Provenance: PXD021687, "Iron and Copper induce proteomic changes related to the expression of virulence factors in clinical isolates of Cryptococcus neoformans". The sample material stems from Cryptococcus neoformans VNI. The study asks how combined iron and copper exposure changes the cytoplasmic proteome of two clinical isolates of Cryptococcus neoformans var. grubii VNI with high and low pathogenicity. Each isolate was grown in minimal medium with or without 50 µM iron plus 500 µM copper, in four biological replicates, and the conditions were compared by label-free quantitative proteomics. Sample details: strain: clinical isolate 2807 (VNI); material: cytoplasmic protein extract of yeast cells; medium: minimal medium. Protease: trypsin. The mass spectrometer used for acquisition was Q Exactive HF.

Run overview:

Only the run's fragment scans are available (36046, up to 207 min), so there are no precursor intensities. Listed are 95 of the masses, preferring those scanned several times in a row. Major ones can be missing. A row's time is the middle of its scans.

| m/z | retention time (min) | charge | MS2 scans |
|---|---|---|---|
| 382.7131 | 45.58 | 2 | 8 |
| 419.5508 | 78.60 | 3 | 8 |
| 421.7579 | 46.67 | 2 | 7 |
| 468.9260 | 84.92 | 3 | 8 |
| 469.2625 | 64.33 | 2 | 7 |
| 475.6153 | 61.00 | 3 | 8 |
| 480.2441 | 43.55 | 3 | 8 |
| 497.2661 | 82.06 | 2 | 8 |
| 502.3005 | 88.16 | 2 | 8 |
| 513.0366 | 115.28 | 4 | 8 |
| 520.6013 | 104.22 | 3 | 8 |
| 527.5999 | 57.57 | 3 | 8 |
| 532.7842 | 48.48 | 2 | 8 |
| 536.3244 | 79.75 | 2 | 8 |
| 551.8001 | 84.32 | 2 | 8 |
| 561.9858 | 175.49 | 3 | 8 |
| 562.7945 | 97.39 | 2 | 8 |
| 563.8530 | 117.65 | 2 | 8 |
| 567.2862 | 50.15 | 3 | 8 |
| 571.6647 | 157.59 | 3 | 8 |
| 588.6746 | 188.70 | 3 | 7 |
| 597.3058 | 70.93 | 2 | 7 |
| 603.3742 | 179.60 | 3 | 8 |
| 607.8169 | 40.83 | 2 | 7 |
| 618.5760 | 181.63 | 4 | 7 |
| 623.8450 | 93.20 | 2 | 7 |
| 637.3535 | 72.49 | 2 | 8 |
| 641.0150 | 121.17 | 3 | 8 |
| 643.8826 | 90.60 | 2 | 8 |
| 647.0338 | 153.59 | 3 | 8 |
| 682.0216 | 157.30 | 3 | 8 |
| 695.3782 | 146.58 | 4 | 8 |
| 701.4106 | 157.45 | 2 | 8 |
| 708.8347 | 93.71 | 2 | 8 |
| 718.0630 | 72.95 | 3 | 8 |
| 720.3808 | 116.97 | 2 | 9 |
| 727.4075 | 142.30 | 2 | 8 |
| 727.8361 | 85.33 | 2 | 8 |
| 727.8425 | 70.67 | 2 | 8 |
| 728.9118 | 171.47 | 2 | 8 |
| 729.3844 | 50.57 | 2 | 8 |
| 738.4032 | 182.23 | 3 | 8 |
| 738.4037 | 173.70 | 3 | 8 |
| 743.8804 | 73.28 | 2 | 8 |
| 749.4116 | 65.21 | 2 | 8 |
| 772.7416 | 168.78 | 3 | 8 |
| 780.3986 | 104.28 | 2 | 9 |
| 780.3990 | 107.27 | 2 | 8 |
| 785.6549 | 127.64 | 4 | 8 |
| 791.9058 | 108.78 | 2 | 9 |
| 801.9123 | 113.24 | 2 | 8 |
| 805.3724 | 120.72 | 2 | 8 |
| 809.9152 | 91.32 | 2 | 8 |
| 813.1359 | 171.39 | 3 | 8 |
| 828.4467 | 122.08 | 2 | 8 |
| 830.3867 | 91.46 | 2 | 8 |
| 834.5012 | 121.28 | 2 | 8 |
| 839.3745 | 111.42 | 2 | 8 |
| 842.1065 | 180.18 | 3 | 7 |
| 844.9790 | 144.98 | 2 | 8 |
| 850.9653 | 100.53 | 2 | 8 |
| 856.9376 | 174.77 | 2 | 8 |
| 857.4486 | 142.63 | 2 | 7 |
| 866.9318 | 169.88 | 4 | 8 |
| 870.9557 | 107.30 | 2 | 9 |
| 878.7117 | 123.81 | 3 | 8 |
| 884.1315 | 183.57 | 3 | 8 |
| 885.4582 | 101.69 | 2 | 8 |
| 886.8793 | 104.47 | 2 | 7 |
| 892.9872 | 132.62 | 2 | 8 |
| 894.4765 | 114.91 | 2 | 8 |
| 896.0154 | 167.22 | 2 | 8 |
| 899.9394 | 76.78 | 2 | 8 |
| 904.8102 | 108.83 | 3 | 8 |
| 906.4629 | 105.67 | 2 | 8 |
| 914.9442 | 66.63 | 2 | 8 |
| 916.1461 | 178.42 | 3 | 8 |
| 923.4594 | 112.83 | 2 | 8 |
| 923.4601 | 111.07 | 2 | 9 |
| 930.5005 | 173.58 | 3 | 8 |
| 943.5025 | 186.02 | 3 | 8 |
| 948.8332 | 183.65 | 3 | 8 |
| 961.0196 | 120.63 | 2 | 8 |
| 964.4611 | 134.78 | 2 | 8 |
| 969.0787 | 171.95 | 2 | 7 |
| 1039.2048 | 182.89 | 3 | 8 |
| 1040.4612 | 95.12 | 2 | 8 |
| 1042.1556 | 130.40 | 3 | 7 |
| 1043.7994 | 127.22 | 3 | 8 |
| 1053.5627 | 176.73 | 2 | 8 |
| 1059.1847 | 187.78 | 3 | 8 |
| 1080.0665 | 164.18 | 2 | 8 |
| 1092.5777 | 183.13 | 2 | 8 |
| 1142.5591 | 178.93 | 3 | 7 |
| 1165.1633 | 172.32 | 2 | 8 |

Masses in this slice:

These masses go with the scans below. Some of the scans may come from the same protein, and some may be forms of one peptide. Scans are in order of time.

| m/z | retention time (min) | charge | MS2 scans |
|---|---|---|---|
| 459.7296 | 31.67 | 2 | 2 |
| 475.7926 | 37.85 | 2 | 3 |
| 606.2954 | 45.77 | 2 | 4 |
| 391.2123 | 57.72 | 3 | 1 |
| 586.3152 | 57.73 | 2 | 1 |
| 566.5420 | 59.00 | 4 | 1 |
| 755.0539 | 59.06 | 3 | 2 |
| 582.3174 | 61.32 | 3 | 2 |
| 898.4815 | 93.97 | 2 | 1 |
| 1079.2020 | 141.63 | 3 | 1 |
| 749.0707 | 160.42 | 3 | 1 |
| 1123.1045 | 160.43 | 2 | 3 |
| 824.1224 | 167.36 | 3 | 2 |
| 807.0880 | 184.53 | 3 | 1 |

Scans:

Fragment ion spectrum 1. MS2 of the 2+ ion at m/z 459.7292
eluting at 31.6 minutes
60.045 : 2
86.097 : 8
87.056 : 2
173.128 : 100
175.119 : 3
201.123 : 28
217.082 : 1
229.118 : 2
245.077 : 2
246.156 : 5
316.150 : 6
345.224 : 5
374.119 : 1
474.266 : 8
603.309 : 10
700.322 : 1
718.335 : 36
Matched peaks:
y1 +R: 175.119
y2 +A: 246.156
y3 +V: 345.224
y4 +E: 474.266
y5 +E: 603.309
y6 +D: 718.335
b2 +SL: 201.123
b3 +D: 316.150
y6-H2O: 700.322
a1: 60.045
a2: 173.128
DE-CO internal: 217.082
LD internal: 229.118
DE internal: 245.077
DEE internal: 374.119
imm. L/I: 86.097
Peptide candidates:
* SLDEEVAR	99%
From: Adenosylhomocysteinase (CNAG_00886, J9VRJ9)

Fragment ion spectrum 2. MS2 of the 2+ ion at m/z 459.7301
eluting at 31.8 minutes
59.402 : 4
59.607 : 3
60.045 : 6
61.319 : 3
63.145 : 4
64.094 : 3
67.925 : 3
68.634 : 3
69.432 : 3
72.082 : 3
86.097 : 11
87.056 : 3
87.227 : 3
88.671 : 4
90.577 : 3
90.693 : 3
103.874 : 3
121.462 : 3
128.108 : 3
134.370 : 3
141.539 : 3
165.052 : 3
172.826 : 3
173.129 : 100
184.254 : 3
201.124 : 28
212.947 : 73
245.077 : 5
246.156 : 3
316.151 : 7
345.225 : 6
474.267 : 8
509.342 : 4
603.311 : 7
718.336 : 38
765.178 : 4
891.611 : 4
The same precursor as scan 1 and at about the same time. The peaks in common include that scan's b2, b3, y2, y3, y4, y5 and y6.
Matched peaks:
y2 +AR: 246.156
y3 +V: 345.225
y4 +E: 474.267
y5 +E: 603.311
y6 +D: 718.336
b2 +SL: 201.124
b3 +D: 316.151
a1: 60.045
a2: 173.129
DE internal: 245.077
imm. V: 72.082
imm. L/I: 86.097
Peptide candidates:
* SLDEEVAR	99%
From: Adenosylhomocysteinase (CNAG_00886, J9VRJ9)

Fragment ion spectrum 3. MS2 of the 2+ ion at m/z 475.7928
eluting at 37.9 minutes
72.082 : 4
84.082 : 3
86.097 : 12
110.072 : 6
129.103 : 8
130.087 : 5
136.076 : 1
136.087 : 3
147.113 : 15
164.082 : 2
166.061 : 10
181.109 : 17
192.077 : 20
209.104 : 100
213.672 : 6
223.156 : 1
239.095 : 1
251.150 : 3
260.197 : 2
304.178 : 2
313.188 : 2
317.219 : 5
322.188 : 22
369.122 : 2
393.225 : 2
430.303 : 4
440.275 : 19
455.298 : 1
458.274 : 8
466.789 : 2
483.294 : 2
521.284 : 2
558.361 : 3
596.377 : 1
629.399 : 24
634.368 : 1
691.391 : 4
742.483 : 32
Matched peaks:
y1 +K: 147.113
y2 +I: 260.197
y3 +G: 317.219
y4 +L: 430.303
y5 +Q: 558.361
y6 +A: 629.399
y7 +L: 742.483
y8++ +H: 440.275
b2 +AH: 209.104
b3 +L: 322.188
b4 +A: 393.225
b5 +Q: 521.284
b6 +L: 634.368
b7 +G: 691.391
y1-H2O: 129.103
y1-NH3: 130.087
b3-H2O: 304.178
a2: 181.109
p-H2O++: 466.789
HL-CO internal: 223.156
HL internal: 251.150
LAQ internal: 313.188
imm. K-NH3: 84.082
imm. L/I: 86.097
imm. H: 110.072
Peptide candidates:
* AHLAQLGIK	99%
From: Adenosylhomocysteinase (CNAG_00886, J9VRJ9)

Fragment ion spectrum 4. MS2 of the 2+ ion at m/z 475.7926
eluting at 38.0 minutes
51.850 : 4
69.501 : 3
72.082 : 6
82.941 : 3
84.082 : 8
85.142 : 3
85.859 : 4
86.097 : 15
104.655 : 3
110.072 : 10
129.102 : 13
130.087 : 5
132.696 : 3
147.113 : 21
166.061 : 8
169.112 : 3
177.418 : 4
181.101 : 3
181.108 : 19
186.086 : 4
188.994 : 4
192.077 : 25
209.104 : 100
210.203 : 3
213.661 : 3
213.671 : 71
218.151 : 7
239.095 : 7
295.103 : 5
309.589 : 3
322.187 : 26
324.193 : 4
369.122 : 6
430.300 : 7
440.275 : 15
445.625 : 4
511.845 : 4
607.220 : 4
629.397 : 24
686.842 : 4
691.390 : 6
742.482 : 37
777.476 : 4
Same precursor as scan 3 and at about the same time. The peaks in common include scan 3's b2, b3, b7, y1, y4, y6, y7 and y8++.
Matched peaks:
y1 +K: 147.113
y4 +LGI: 430.300
y6 +AQ: 629.397
y7 +L: 742.482
y8++ +H: 440.275
b2 +AH: 209.104
b3 +L: 322.187
b7: 691.390
y1-H2O: 129.102
y1-NH3: 130.087
a2: 181.108
imm. K-NH3: 84.082
imm. L/I: 86.097
imm. H: 110.072
Peptide candidates:
* AHLAQLGIK	99%
From: Adenosylhomocysteinase (CNAG_00886, J9VRJ9)

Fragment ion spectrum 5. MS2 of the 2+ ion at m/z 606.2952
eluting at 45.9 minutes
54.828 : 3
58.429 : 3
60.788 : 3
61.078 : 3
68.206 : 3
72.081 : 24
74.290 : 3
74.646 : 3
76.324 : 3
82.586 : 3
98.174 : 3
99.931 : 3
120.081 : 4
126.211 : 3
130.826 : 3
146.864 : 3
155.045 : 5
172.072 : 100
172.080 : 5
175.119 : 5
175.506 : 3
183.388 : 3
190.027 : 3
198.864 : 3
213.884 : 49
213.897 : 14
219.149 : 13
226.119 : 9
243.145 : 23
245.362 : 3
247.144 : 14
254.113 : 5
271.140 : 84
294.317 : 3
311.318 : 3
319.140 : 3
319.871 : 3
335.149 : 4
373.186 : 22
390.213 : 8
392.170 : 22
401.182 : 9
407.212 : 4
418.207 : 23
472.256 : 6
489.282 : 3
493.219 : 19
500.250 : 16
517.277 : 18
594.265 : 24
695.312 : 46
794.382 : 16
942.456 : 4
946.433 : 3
Matched peaks:
y1 +R: 175.119
y2 +C(+57.02): 335.149
y3 +G: 392.170
y4 +T: 493.219
y5 +T: 594.265
y6 +T: 695.312
y7 +V: 794.382
b2 +GN: 172.072
b3 +V: 271.140
b4 +F: 418.207
b5 +V: 517.277
b2-NH3: 155.045
b3-NH3: 254.113
b4-NH3: 401.182
b5-NH3: 500.250
a3: 243.145
a4: 390.213
a5: 489.282
VF-CO internal: 219.149
VF internal: 247.144
imm. V: 72.081
imm. F: 120.081
Peptide candidates:
* GNVFVTTTGC(+57.02)R	99%
From: Adenosylhomocysteinase (CNAG_00886, J9VRJ9)

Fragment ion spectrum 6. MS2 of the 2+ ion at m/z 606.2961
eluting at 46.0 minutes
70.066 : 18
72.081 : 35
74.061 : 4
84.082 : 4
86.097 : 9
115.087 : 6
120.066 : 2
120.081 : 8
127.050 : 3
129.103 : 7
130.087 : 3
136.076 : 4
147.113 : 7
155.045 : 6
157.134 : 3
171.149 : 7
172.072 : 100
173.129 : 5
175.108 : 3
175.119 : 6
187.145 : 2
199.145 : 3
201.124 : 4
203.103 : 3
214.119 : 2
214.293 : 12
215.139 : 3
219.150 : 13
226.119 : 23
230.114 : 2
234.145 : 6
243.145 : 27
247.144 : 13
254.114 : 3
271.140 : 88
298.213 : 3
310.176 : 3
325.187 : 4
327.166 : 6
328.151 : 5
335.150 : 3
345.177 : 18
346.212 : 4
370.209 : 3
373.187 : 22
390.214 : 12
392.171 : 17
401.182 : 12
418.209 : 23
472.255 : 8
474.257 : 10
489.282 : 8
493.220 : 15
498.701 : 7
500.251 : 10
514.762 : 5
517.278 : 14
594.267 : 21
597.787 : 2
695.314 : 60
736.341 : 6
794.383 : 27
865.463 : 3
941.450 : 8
The same precursor as scan 5 and at about the same time. Shared peaks include that scan's b5, y1, y2, y3, y4, y5, y6 and y7.
Matched peaks:
y1 +R: 175.119
y2 +C(+57.02): 335.150
y3 +G: 392.171
y4 +T: 493.220
y5 +T: 594.267
y6 +T: 695.314
y7 +V: 794.383
y8 +F: 941.450
b2 +GN: 172.072
b3 +V: 271.140
b4 +F: 418.209
b5 +V: 517.278
b2-NH3: 155.045
b3-NH3: 254.114
b4-NH3: 401.182
b5-NH3: 500.251
a3: 243.145
a4: 390.214
a5: 489.282
p-NH3++: 597.787
VT-CO internal: 173.129
TT-CO internal: 175.108
VT internal: 201.124
TT internal: 203.103
NV internal: 214.119
VF-CO internal: 219.150
VF internal: 247.144
VFV internal: 346.212
imm. V: 72.081
imm. T: 74.061
imm. F: 120.081
Peptide candidates:
* GNVFVTTTGC(+57.02)R	99%
From: Adenosylhomocysteinase (CNAG_00886, J9VRJ9)

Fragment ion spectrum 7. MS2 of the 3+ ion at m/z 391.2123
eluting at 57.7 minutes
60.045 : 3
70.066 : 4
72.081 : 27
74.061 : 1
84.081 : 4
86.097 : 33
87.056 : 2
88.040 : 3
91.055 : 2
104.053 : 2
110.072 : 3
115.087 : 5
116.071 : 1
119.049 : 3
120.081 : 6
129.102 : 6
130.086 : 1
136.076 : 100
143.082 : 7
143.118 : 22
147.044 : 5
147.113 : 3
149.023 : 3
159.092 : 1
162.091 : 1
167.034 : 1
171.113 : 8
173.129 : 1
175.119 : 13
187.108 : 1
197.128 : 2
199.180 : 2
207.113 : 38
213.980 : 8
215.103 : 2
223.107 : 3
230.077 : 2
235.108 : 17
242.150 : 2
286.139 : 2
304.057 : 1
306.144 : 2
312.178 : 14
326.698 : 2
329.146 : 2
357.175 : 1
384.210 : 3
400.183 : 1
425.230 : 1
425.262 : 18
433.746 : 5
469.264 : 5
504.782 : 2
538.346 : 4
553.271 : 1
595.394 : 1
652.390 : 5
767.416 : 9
Matched peaks:
y1 +R: 175.119
y2 +H: 312.178
y3 +L: 425.262
y4 +L: 538.346
y5 +N: 652.390
y5++: 326.698
y6 +D: 767.416
y6++: 384.210
y7++ +V: 433.746
y8++ +A: 469.264
y9++ +A: 504.782
b2 +YA: 235.108
b3 +A: 306.144
y7-NH3++: 425.230
a2: 207.113
AA-CO internal: 115.087
AA internal: 143.082
AV-CO internal: 143.118
AV internal: 171.113
VD-CO internal: 187.108
VD internal: 215.103
DN internal: 230.077
AAV internal: 242.150
AVD internal: 286.139
VDN internal: 329.146
AAVD internal: 357.175
AVDN internal: 400.183
imm. V: 72.081
imm. L/I: 86.097
imm. N: 87.056
imm. D: 88.040
imm. H: 110.072
imm. Y: 136.076
Peptide candidates:
* YAAVDNLLHR	99%
From: NEDD8-activating enzyme E1 catalytic subunit (CNAG_01692, J9VWZ4)

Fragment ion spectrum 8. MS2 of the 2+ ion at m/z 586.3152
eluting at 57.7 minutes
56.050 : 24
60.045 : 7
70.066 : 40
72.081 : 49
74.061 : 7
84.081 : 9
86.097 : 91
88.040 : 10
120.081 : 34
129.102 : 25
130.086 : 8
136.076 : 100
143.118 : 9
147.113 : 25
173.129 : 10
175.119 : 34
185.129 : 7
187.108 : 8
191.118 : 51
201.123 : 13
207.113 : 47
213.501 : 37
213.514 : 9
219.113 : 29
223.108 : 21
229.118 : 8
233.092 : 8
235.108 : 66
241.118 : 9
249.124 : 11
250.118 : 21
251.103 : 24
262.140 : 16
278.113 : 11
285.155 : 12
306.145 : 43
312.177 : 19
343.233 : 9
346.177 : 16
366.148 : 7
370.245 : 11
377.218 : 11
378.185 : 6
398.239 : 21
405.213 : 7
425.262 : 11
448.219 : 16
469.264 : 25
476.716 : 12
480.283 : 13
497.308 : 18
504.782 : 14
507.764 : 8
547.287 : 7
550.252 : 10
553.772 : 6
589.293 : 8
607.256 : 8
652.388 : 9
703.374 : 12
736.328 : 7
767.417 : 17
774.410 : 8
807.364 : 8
The same neutral mass as scan 7, in a different charge state and at about the same time. Shared peaks include that scan's b3, y1, y2, y3, y5, y6, y8++ and y9++.
Matched peaks:
y1 +R: 175.119
y2 +H: 312.177
y3 +L: 425.262
y5 +NL: 652.388
y6 +D: 767.417
y8++ +AV: 469.264
y9++ +A: 504.782
b2 +YA: 235.108
b3 +A: 306.145
b4 +V: 405.213
a2: 207.113
a4: 377.218
imm. V: 72.081
imm. L/I: 86.097
imm. D: 88.040
imm. Y: 136.076
Peptide candidates:
* YAAVDNLLHR	99%
From: NEDD8-activating enzyme E1 catalytic subunit (CNAG_01692, J9VWZ4)

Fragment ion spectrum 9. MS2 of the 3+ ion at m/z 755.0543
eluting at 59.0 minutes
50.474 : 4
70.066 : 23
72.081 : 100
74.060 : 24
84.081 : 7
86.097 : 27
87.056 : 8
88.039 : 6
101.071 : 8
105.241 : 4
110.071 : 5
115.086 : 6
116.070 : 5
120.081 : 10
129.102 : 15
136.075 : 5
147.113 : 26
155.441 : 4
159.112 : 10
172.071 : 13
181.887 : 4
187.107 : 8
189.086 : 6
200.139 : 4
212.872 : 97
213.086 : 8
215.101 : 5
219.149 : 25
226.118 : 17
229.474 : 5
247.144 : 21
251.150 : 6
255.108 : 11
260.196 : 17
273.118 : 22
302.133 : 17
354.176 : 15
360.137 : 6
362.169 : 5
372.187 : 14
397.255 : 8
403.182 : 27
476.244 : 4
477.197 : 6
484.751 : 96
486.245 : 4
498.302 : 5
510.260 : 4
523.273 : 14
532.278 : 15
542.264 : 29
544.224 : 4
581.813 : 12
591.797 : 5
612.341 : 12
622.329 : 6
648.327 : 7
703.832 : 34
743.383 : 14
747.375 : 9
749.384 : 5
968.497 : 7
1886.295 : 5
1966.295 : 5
Matched peaks:
y1 +K: 147.113
y1++: 74.060
y2 +L: 260.196
y3 +H: 397.255
y4 +T: 498.302
y5 +N: 612.341
y6 +M: 743.383
y8 +PQ: 968.497
y8++: 484.751
y9++ +D: 542.264
y10++ +V: 591.797
b2 +NG: 172.071
b3 +T: 273.118
b4 +V: 372.187
b6 +IH: 622.329
b13++: 648.327
y1-H2O: 129.102
b3-H2O: 255.108
b4-H2O: 354.176
b11-H2O++: 532.278
b12-H2O++: 581.813
a1: 87.056
p-NH3+++: 749.384
SV-CO internal: 159.112
SV internal: 187.107
TS internal: 189.086
DP internal: 213.086
VD internal: 215.101
PQ internal: 226.118
IH internal: 251.150
SVD internal: 302.133
TSVD internal: 403.182
imm. P: 70.066
imm. V: 72.081
imm. K-NH3: 84.081
imm. L/I: 86.097
imm. D: 88.039
imm. Q: 101.071
imm. H: 110.071
Peptide candidates:
* NGTVIHGTITSVDPQMNTHLK	99%
From: Small nuclear ribonucleoprotein Sm D1 (CNAG_06779, J9VI08)

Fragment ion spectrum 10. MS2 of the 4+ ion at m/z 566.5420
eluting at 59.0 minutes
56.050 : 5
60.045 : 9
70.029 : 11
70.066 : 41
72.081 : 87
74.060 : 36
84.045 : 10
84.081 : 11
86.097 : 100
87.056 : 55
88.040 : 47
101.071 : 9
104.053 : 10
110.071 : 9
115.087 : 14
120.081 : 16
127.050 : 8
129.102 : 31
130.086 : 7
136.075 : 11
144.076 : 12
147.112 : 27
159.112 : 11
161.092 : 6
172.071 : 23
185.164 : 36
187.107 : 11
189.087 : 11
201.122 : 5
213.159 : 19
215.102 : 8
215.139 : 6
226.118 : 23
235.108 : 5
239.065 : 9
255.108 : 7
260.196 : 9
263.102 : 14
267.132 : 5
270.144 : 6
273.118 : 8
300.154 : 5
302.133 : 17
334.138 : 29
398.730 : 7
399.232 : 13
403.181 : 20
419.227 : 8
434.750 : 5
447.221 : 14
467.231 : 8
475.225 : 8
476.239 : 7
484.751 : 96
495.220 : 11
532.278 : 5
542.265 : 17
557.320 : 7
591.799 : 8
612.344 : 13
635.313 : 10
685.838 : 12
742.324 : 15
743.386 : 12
Same neutral mass as scan 9, at another charge and at about the same time. Recurring here: scan 9's y1, y1++, y2, y5, y6, y8++, y9++ and y10++.
Matched peaks:
y1 +K: 147.112
y1++: 74.060
y2 +L: 260.196
y5 +NTH: 612.344
y6 +M: 743.386
y8++ +PQ: 484.751
y9++ +D: 542.265
y10++ +V: 591.799
y11++ +S: 635.313
y12++ +T: 685.838
b2 +NG: 172.071
b3 +T: 273.118
y1-H2O: 129.102
y1-NH3: 130.086
y8-NH3++: 476.239
b3-H2O: 255.108
b11-H2O++: 532.278
a1: 87.056
a2: 144.076
SV-CO internal: 159.112
TS-CO internal: 161.092
VI-CO internal: 185.164
SV internal: 187.107
TS internal: 189.087
TV internal: 201.122
VI internal: 213.159
VD internal: 215.102
TI internal: 215.139
PQ internal: 226.118
SVD internal: 302.133
TSVD internal: 403.181
imm. S: 60.045
imm. P: 70.066
imm. V: 72.081
imm. Q-NH3: 84.045
imm. K-NH3: 84.081
imm. L/I: 86.097
imm. D: 88.040
imm. Q: 101.071
imm. M: 104.053
imm. H: 110.071
Peptide candidates:
* NGTVIHGTITSVDPQMNTHLK	99%
From: Small nuclear ribonucleoprotein Sm D1 (CNAG_06779, J9VI08)

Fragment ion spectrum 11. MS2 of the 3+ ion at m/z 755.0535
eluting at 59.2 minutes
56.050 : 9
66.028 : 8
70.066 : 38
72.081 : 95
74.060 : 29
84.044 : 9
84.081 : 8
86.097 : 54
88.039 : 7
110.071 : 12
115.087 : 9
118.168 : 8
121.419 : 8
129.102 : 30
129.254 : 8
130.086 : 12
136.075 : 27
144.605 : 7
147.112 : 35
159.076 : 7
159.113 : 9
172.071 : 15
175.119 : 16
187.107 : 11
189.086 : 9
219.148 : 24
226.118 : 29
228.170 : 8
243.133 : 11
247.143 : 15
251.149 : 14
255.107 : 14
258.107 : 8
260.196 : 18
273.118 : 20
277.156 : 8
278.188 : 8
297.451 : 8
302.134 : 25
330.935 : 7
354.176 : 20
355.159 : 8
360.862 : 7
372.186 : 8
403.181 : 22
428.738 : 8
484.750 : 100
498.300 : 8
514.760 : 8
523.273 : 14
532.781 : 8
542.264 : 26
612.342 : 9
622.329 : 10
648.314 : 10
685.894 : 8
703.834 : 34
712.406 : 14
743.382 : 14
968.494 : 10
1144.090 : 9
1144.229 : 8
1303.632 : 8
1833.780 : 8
The same neutral mass as scan 10, in a different charge state and at about the same time. Shared peaks include scan 10's b3, y1, y1++, y2, y5, y6, y8++ and y9++.
Matched peaks:
y1 +K: 147.112
y1++: 74.060
y2 +L: 260.196
y4 +TH: 498.300
y5 +N: 612.342
y6 +M: 743.382
y8 +PQ: 968.494
y8++: 484.750
y9++ +D: 542.264
b2 +NG: 172.071
b3 +T: 273.118
b4 +V: 372.186
b6 +IH: 622.329
y1-H2O: 129.102
y1-NH3: 130.086
b3-H2O: 255.107
b4-H2O: 354.176
b4-NH3: 355.159
GT internal: 159.076
SV-CO internal: 159.113
SV internal: 187.107
TS internal: 189.086
PQ internal: 226.118
IH internal: 251.149
SVD internal: 302.134
TSVD internal: 403.181
imm. P: 70.066
imm. V: 72.081
imm. Q-NH3: 84.044
imm. K-NH3: 84.081
imm. L/I: 86.097
imm. D: 88.039
imm. H: 110.071
Peptide candidates:
* NGTVIHGTITSVDPQMNTHLK	99%
From: Small nuclear ribonucleoprotein Sm D1 (CNAG_06779, J9VI08)

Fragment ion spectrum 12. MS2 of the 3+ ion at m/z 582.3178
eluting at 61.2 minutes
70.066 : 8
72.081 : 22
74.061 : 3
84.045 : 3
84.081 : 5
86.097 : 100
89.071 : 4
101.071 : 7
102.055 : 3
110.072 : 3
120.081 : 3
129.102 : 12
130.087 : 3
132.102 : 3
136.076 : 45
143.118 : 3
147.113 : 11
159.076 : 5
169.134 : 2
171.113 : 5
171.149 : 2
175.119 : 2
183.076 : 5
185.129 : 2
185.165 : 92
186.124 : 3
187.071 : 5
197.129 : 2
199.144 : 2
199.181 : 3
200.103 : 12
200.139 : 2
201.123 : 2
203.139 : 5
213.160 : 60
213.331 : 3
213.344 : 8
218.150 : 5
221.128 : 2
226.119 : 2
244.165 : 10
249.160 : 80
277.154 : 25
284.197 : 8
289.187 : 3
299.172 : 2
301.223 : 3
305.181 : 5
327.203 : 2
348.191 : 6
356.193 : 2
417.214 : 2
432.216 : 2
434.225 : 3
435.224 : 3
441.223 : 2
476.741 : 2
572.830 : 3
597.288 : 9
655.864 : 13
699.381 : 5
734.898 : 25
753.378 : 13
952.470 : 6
Matched peaks: no ion series assigned
Peptide candidates: none found

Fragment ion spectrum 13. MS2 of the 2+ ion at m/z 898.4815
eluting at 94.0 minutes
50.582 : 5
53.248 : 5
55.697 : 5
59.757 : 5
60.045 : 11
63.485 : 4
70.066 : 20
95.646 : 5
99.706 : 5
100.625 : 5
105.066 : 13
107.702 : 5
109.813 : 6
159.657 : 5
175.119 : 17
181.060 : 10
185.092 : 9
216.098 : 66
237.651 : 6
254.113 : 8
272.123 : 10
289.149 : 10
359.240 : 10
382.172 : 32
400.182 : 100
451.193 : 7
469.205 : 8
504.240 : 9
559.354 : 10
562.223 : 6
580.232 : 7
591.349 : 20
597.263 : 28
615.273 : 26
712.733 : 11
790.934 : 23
Matched peaks:
y1 +R: 175.119
y3 +AI: 359.240
y5 +SI: 559.354
y11++: 591.349
y15++: 790.934
b2 +SQ: 216.098
b4 +PS: 400.182
b6 +SQ: 615.273
b4-H2O: 382.172
b5-H2O: 469.205
b6-H2O: 597.263
a1: 60.045
PS internal: 185.092
PSS-H2O internal: 254.113
PSS internal: 272.123
imm. P: 70.066
Peptide candidates:
* SQPSSQPPLSLDSIAIR	90%
From: Small nuclear ribonucleoprotein Sm D1 (CNAG_06779, J9VI08)

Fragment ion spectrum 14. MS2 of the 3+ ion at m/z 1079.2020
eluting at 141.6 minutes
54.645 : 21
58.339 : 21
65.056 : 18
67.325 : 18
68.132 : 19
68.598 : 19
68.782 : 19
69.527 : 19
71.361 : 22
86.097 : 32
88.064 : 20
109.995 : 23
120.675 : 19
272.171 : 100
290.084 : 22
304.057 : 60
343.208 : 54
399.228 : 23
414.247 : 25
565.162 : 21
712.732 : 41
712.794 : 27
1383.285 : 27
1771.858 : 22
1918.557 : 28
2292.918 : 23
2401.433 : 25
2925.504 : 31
Matched peaks:
y1++ +R: 88.064
y2 +P: 272.171
y3 +A: 343.208
y4 +A: 414.247
imm. L/I: 86.097
Peptide candidates:
* VIVTEIDPINALQAAM(+15.99)AGYEVTTM(+15.99)EEAAPR	60%
From: Adenosylhomocysteinase (CNAG_00886, J9VRJ9), if the peptide is right

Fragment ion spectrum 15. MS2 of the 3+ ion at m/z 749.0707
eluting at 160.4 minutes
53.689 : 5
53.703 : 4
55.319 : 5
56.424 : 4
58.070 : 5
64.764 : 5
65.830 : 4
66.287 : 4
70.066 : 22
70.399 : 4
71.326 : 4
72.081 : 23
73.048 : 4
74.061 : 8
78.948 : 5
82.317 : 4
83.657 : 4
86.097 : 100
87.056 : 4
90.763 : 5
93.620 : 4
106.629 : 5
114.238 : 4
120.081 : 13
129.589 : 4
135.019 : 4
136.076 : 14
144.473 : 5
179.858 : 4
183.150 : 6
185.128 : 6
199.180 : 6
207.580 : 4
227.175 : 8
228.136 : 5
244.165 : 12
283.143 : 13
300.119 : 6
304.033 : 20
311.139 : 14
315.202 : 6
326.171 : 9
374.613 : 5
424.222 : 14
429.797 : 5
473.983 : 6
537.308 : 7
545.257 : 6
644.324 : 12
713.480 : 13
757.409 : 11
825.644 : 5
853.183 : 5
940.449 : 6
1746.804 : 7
Matched peaks:
y1++ +K: 74.061
y2 +P: 244.165
y3 +A: 315.202
y5 +DD: 545.257
y6 +V: 644.324
y7 +L: 757.409
b2 +YF: 311.139
b3 +I: 424.222
b4 +L: 537.308
a2: 283.143
IL-CO internal: 199.180
IL internal: 227.175
PDS internal: 300.119
LPD internal: 326.171
imm. P: 70.066
imm. V: 72.081
imm. L/I: 86.097
imm. F: 120.081
imm. Y: 136.076
Peptide candidates:
* YFILPDSLPLDTLLVDDAPK	90%
From: Small nuclear ribonucleoprotein Sm D1 (CNAG_06779, J9VI08)

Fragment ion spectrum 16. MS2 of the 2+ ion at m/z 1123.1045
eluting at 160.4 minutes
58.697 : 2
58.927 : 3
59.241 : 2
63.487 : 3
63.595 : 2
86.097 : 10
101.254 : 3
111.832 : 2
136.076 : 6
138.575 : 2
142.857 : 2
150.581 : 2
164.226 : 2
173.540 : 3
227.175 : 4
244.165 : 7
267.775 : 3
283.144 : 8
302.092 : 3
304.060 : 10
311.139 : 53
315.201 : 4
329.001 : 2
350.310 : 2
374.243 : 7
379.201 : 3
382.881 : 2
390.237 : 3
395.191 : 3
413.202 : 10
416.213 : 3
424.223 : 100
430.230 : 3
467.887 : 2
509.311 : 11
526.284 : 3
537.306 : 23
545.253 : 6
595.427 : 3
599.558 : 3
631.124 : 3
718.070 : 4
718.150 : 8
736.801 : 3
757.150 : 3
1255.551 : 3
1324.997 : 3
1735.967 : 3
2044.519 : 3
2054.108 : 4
The same neutral mass as scan 15, in a different charge state and at about the same time. Shared peaks include that scan's b2, b3, b4, y2, y3 and y5.
Matched peaks:
y2 +PK: 244.165
y3 +A: 315.201
y4 +D: 430.230
y5 +D: 545.253
b2 +YF: 311.139
b3 +I: 424.223
b4 +L: 537.306
y4-NH3: 413.202
a2: 283.144
a4: 509.311
IL internal: 227.175
FIL internal: 374.243
imm. L/I: 86.097
imm. Y: 136.076
Peptide candidates:
* YFILPDSLPLDTLLVDDAPK	90%
From: Small nuclear ribonucleoprotein Sm D1 (CNAG_06779, J9VI08)

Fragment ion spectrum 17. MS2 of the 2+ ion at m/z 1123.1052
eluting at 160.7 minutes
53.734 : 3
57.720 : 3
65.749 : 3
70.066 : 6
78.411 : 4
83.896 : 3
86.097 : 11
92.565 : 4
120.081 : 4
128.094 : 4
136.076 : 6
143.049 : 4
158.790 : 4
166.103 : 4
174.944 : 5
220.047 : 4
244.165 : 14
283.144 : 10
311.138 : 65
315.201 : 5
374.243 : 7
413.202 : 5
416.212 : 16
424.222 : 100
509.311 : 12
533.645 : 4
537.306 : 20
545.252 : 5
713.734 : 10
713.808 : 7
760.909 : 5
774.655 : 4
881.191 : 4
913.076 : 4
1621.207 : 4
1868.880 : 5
Same precursor as scan 16 and at about the same time. Recurring here: scan 16's b2, b3, b4, y2, y3 and y5.
Matched peaks:
y2 +PK: 244.165
y3 +A: 315.201
y5 +DD: 545.252
b2 +YF: 311.138
b3 +I: 424.222
b4 +L: 537.306
y4-NH3: 413.202
a2: 283.144
a4: 509.311
FIL internal: 374.243
imm. P: 70.066
imm. L/I: 86.097
imm. F: 120.081
imm. Y: 136.076
Peptide candidates:
* YFILPDSLPLDTLLVDDAPK	85%
From: Small nuclear ribonucleoprotein Sm D1 (CNAG_06779, J9VI08)

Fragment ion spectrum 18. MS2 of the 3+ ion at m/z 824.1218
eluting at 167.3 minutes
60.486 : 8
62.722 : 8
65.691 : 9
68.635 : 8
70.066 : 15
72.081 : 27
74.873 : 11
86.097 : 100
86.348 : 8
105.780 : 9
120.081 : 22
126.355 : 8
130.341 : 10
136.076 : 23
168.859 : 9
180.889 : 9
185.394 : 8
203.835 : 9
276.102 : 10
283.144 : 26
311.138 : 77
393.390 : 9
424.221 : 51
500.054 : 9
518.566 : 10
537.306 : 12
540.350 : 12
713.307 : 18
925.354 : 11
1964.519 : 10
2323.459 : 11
Against scan 17, the neutral mass is about 225.15 Da heavier. Recurring here: scan 17's b2, b3 and b4. Moved by the same mass: scan 17's y3 to 540.350 (y5 here).
Matched peaks:
y5: 540.350
b2 +YF: 311.138
b3 +I: 424.221
b4 +L: 537.306
a2: 283.144
imm. P: 70.066
imm. V: 72.081
imm. L/I: 86.097
imm. F: 120.081
imm. Y: 136.076
Peptide candidates:
* YFILPDSLPLDTLLVDDAPKPK	60%
From: Small nuclear ribonucleoprotein Sm D1 (CNAG_06779, J9VI08), if the peptide is right

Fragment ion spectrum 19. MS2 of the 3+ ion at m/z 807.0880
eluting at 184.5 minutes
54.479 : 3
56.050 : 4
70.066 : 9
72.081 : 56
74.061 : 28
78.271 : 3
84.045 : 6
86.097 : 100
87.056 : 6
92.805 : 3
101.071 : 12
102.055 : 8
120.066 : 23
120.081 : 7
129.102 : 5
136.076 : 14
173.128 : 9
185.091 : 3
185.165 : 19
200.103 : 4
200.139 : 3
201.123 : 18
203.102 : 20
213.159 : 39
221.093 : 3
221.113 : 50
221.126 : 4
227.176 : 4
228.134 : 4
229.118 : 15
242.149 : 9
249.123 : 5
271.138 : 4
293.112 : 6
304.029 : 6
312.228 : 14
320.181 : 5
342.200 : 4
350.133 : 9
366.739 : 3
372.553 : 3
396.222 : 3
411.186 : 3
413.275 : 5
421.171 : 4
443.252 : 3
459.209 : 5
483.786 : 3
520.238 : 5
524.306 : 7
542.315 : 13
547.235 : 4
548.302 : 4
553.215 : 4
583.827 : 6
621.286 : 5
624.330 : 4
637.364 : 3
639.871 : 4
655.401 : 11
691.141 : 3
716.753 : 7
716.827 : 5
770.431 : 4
Matched peaks:
y1 +T: 120.066
y2 +T: 221.113
y3 +V: 320.181
b2 +VI: 213.159
b3 +V: 312.228
b4 +T: 413.275
b5 +E: 542.315
b6 +I: 655.401
b7 +D: 770.431
y1-H2O: 102.055
y2-H2O: 203.102
b5-H2O: 524.306
a2: 185.165
VT-CO internal: 173.128
QA internal: 200.103
IN-CO internal: 200.139
VT internal: 201.123
GY internal: 221.093
IN internal: 228.134
ID internal: 229.118
LQ internal: 242.149
QAA internal: 271.138
YE internal: 293.112
GYE internal: 350.133
PINA internal: 396.222
AGYE internal: 421.171
IVTE internal: 443.252
TEID internal: 459.209
PINALQ internal: 637.364
imm. P: 70.066
imm. V: 72.081
imm. T: 74.061
imm. E-H2O: 84.045
imm. L/I: 86.097
imm. N: 87.056
imm. Q: 101.071
imm. Y: 136.076
Peptide candidates:
* VIVTEIDPINALQAAMAGYEVTT	90%
From: Adenosylhomocysteinase (CNAG_00886, J9VRJ9)

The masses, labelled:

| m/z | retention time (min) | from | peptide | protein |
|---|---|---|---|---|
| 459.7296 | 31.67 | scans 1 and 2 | SLDEEVAR | Adenosylhomocysteinase (J9VRJ9) |
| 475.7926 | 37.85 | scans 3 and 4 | AHLAQLGIK | Adenosylhomocysteinase (J9VRJ9) |
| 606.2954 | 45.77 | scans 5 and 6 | GNVFVTTTGC(+57.02)R | Adenosylhomocysteinase (J9VRJ9) |
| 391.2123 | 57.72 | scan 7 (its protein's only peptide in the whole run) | YAAVDNLLHR | NEDD8-activating enzyme E1 catalytic subunit (J9VWZ4) (rests on one peptide) |
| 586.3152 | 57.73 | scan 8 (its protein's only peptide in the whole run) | YAAVDNLLHR | NEDD8-activating enzyme E1 catalytic subunit (J9VWZ4) (rests on one peptide) |
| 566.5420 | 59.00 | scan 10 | NGTVIHGTITSVDPQMNTHLK | Small nuclear ribonucleoprotein Sm D1 (J9VI08) |
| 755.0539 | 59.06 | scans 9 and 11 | NGTVIHGTITSVDPQMNTHLK | Small nuclear ribonucleoprotein Sm D1 (J9VI08) |
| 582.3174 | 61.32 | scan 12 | unknown | - |
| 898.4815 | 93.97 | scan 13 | SQPSSQPPLSLDSIAIR | Small nuclear ribonucleoprotein Sm D1 (J9VI08) |
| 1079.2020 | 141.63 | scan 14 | VIVTEIDPINALQAAM(+15.99)AGYEVTTM(+15.99)EEAAPR (uncertain) | Adenosylhomocysteinase (J9VRJ9), if the peptide is right |
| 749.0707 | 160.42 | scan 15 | YFILPDSLPLDTLLVDDAPK | Small nuclear ribonucleoprotein Sm D1 (J9VI08) |
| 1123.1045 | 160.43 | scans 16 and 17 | YFILPDSLPLDTLLVDDAPK | Small nuclear ribonucleoprotein Sm D1 (J9VI08) |
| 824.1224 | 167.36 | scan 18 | YFILPDSLPLDTLLVDDAPKPK (uncertain) | Small nuclear ribonucleoprotein Sm D1 (J9VI08), if the peptide is right |
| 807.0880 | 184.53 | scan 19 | VIVTEIDPINALQAAMAGYEVTT | Adenosylhomocysteinase (J9VRJ9) |

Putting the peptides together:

- Scans 1, 2, 3, 4, 5, 6 and 19: 4 peptides of Adenosylhomocysteinase (CNAG_00886, J9VRJ9). These scans cover residues 238-260, 268-278 and 388-404 of its 431 residues. Scan 14 may belong here too.
- Scans 9, 10, 11, 13, 15, 16 and 17: 3 peptides of Small nuclear ribonucleoprotein Sm D1 (CNAG_06779, J9VI08). These scans cover residues 21-41, 49-65 and 71-90 of its 129 residues. Scan 18 may belong here too.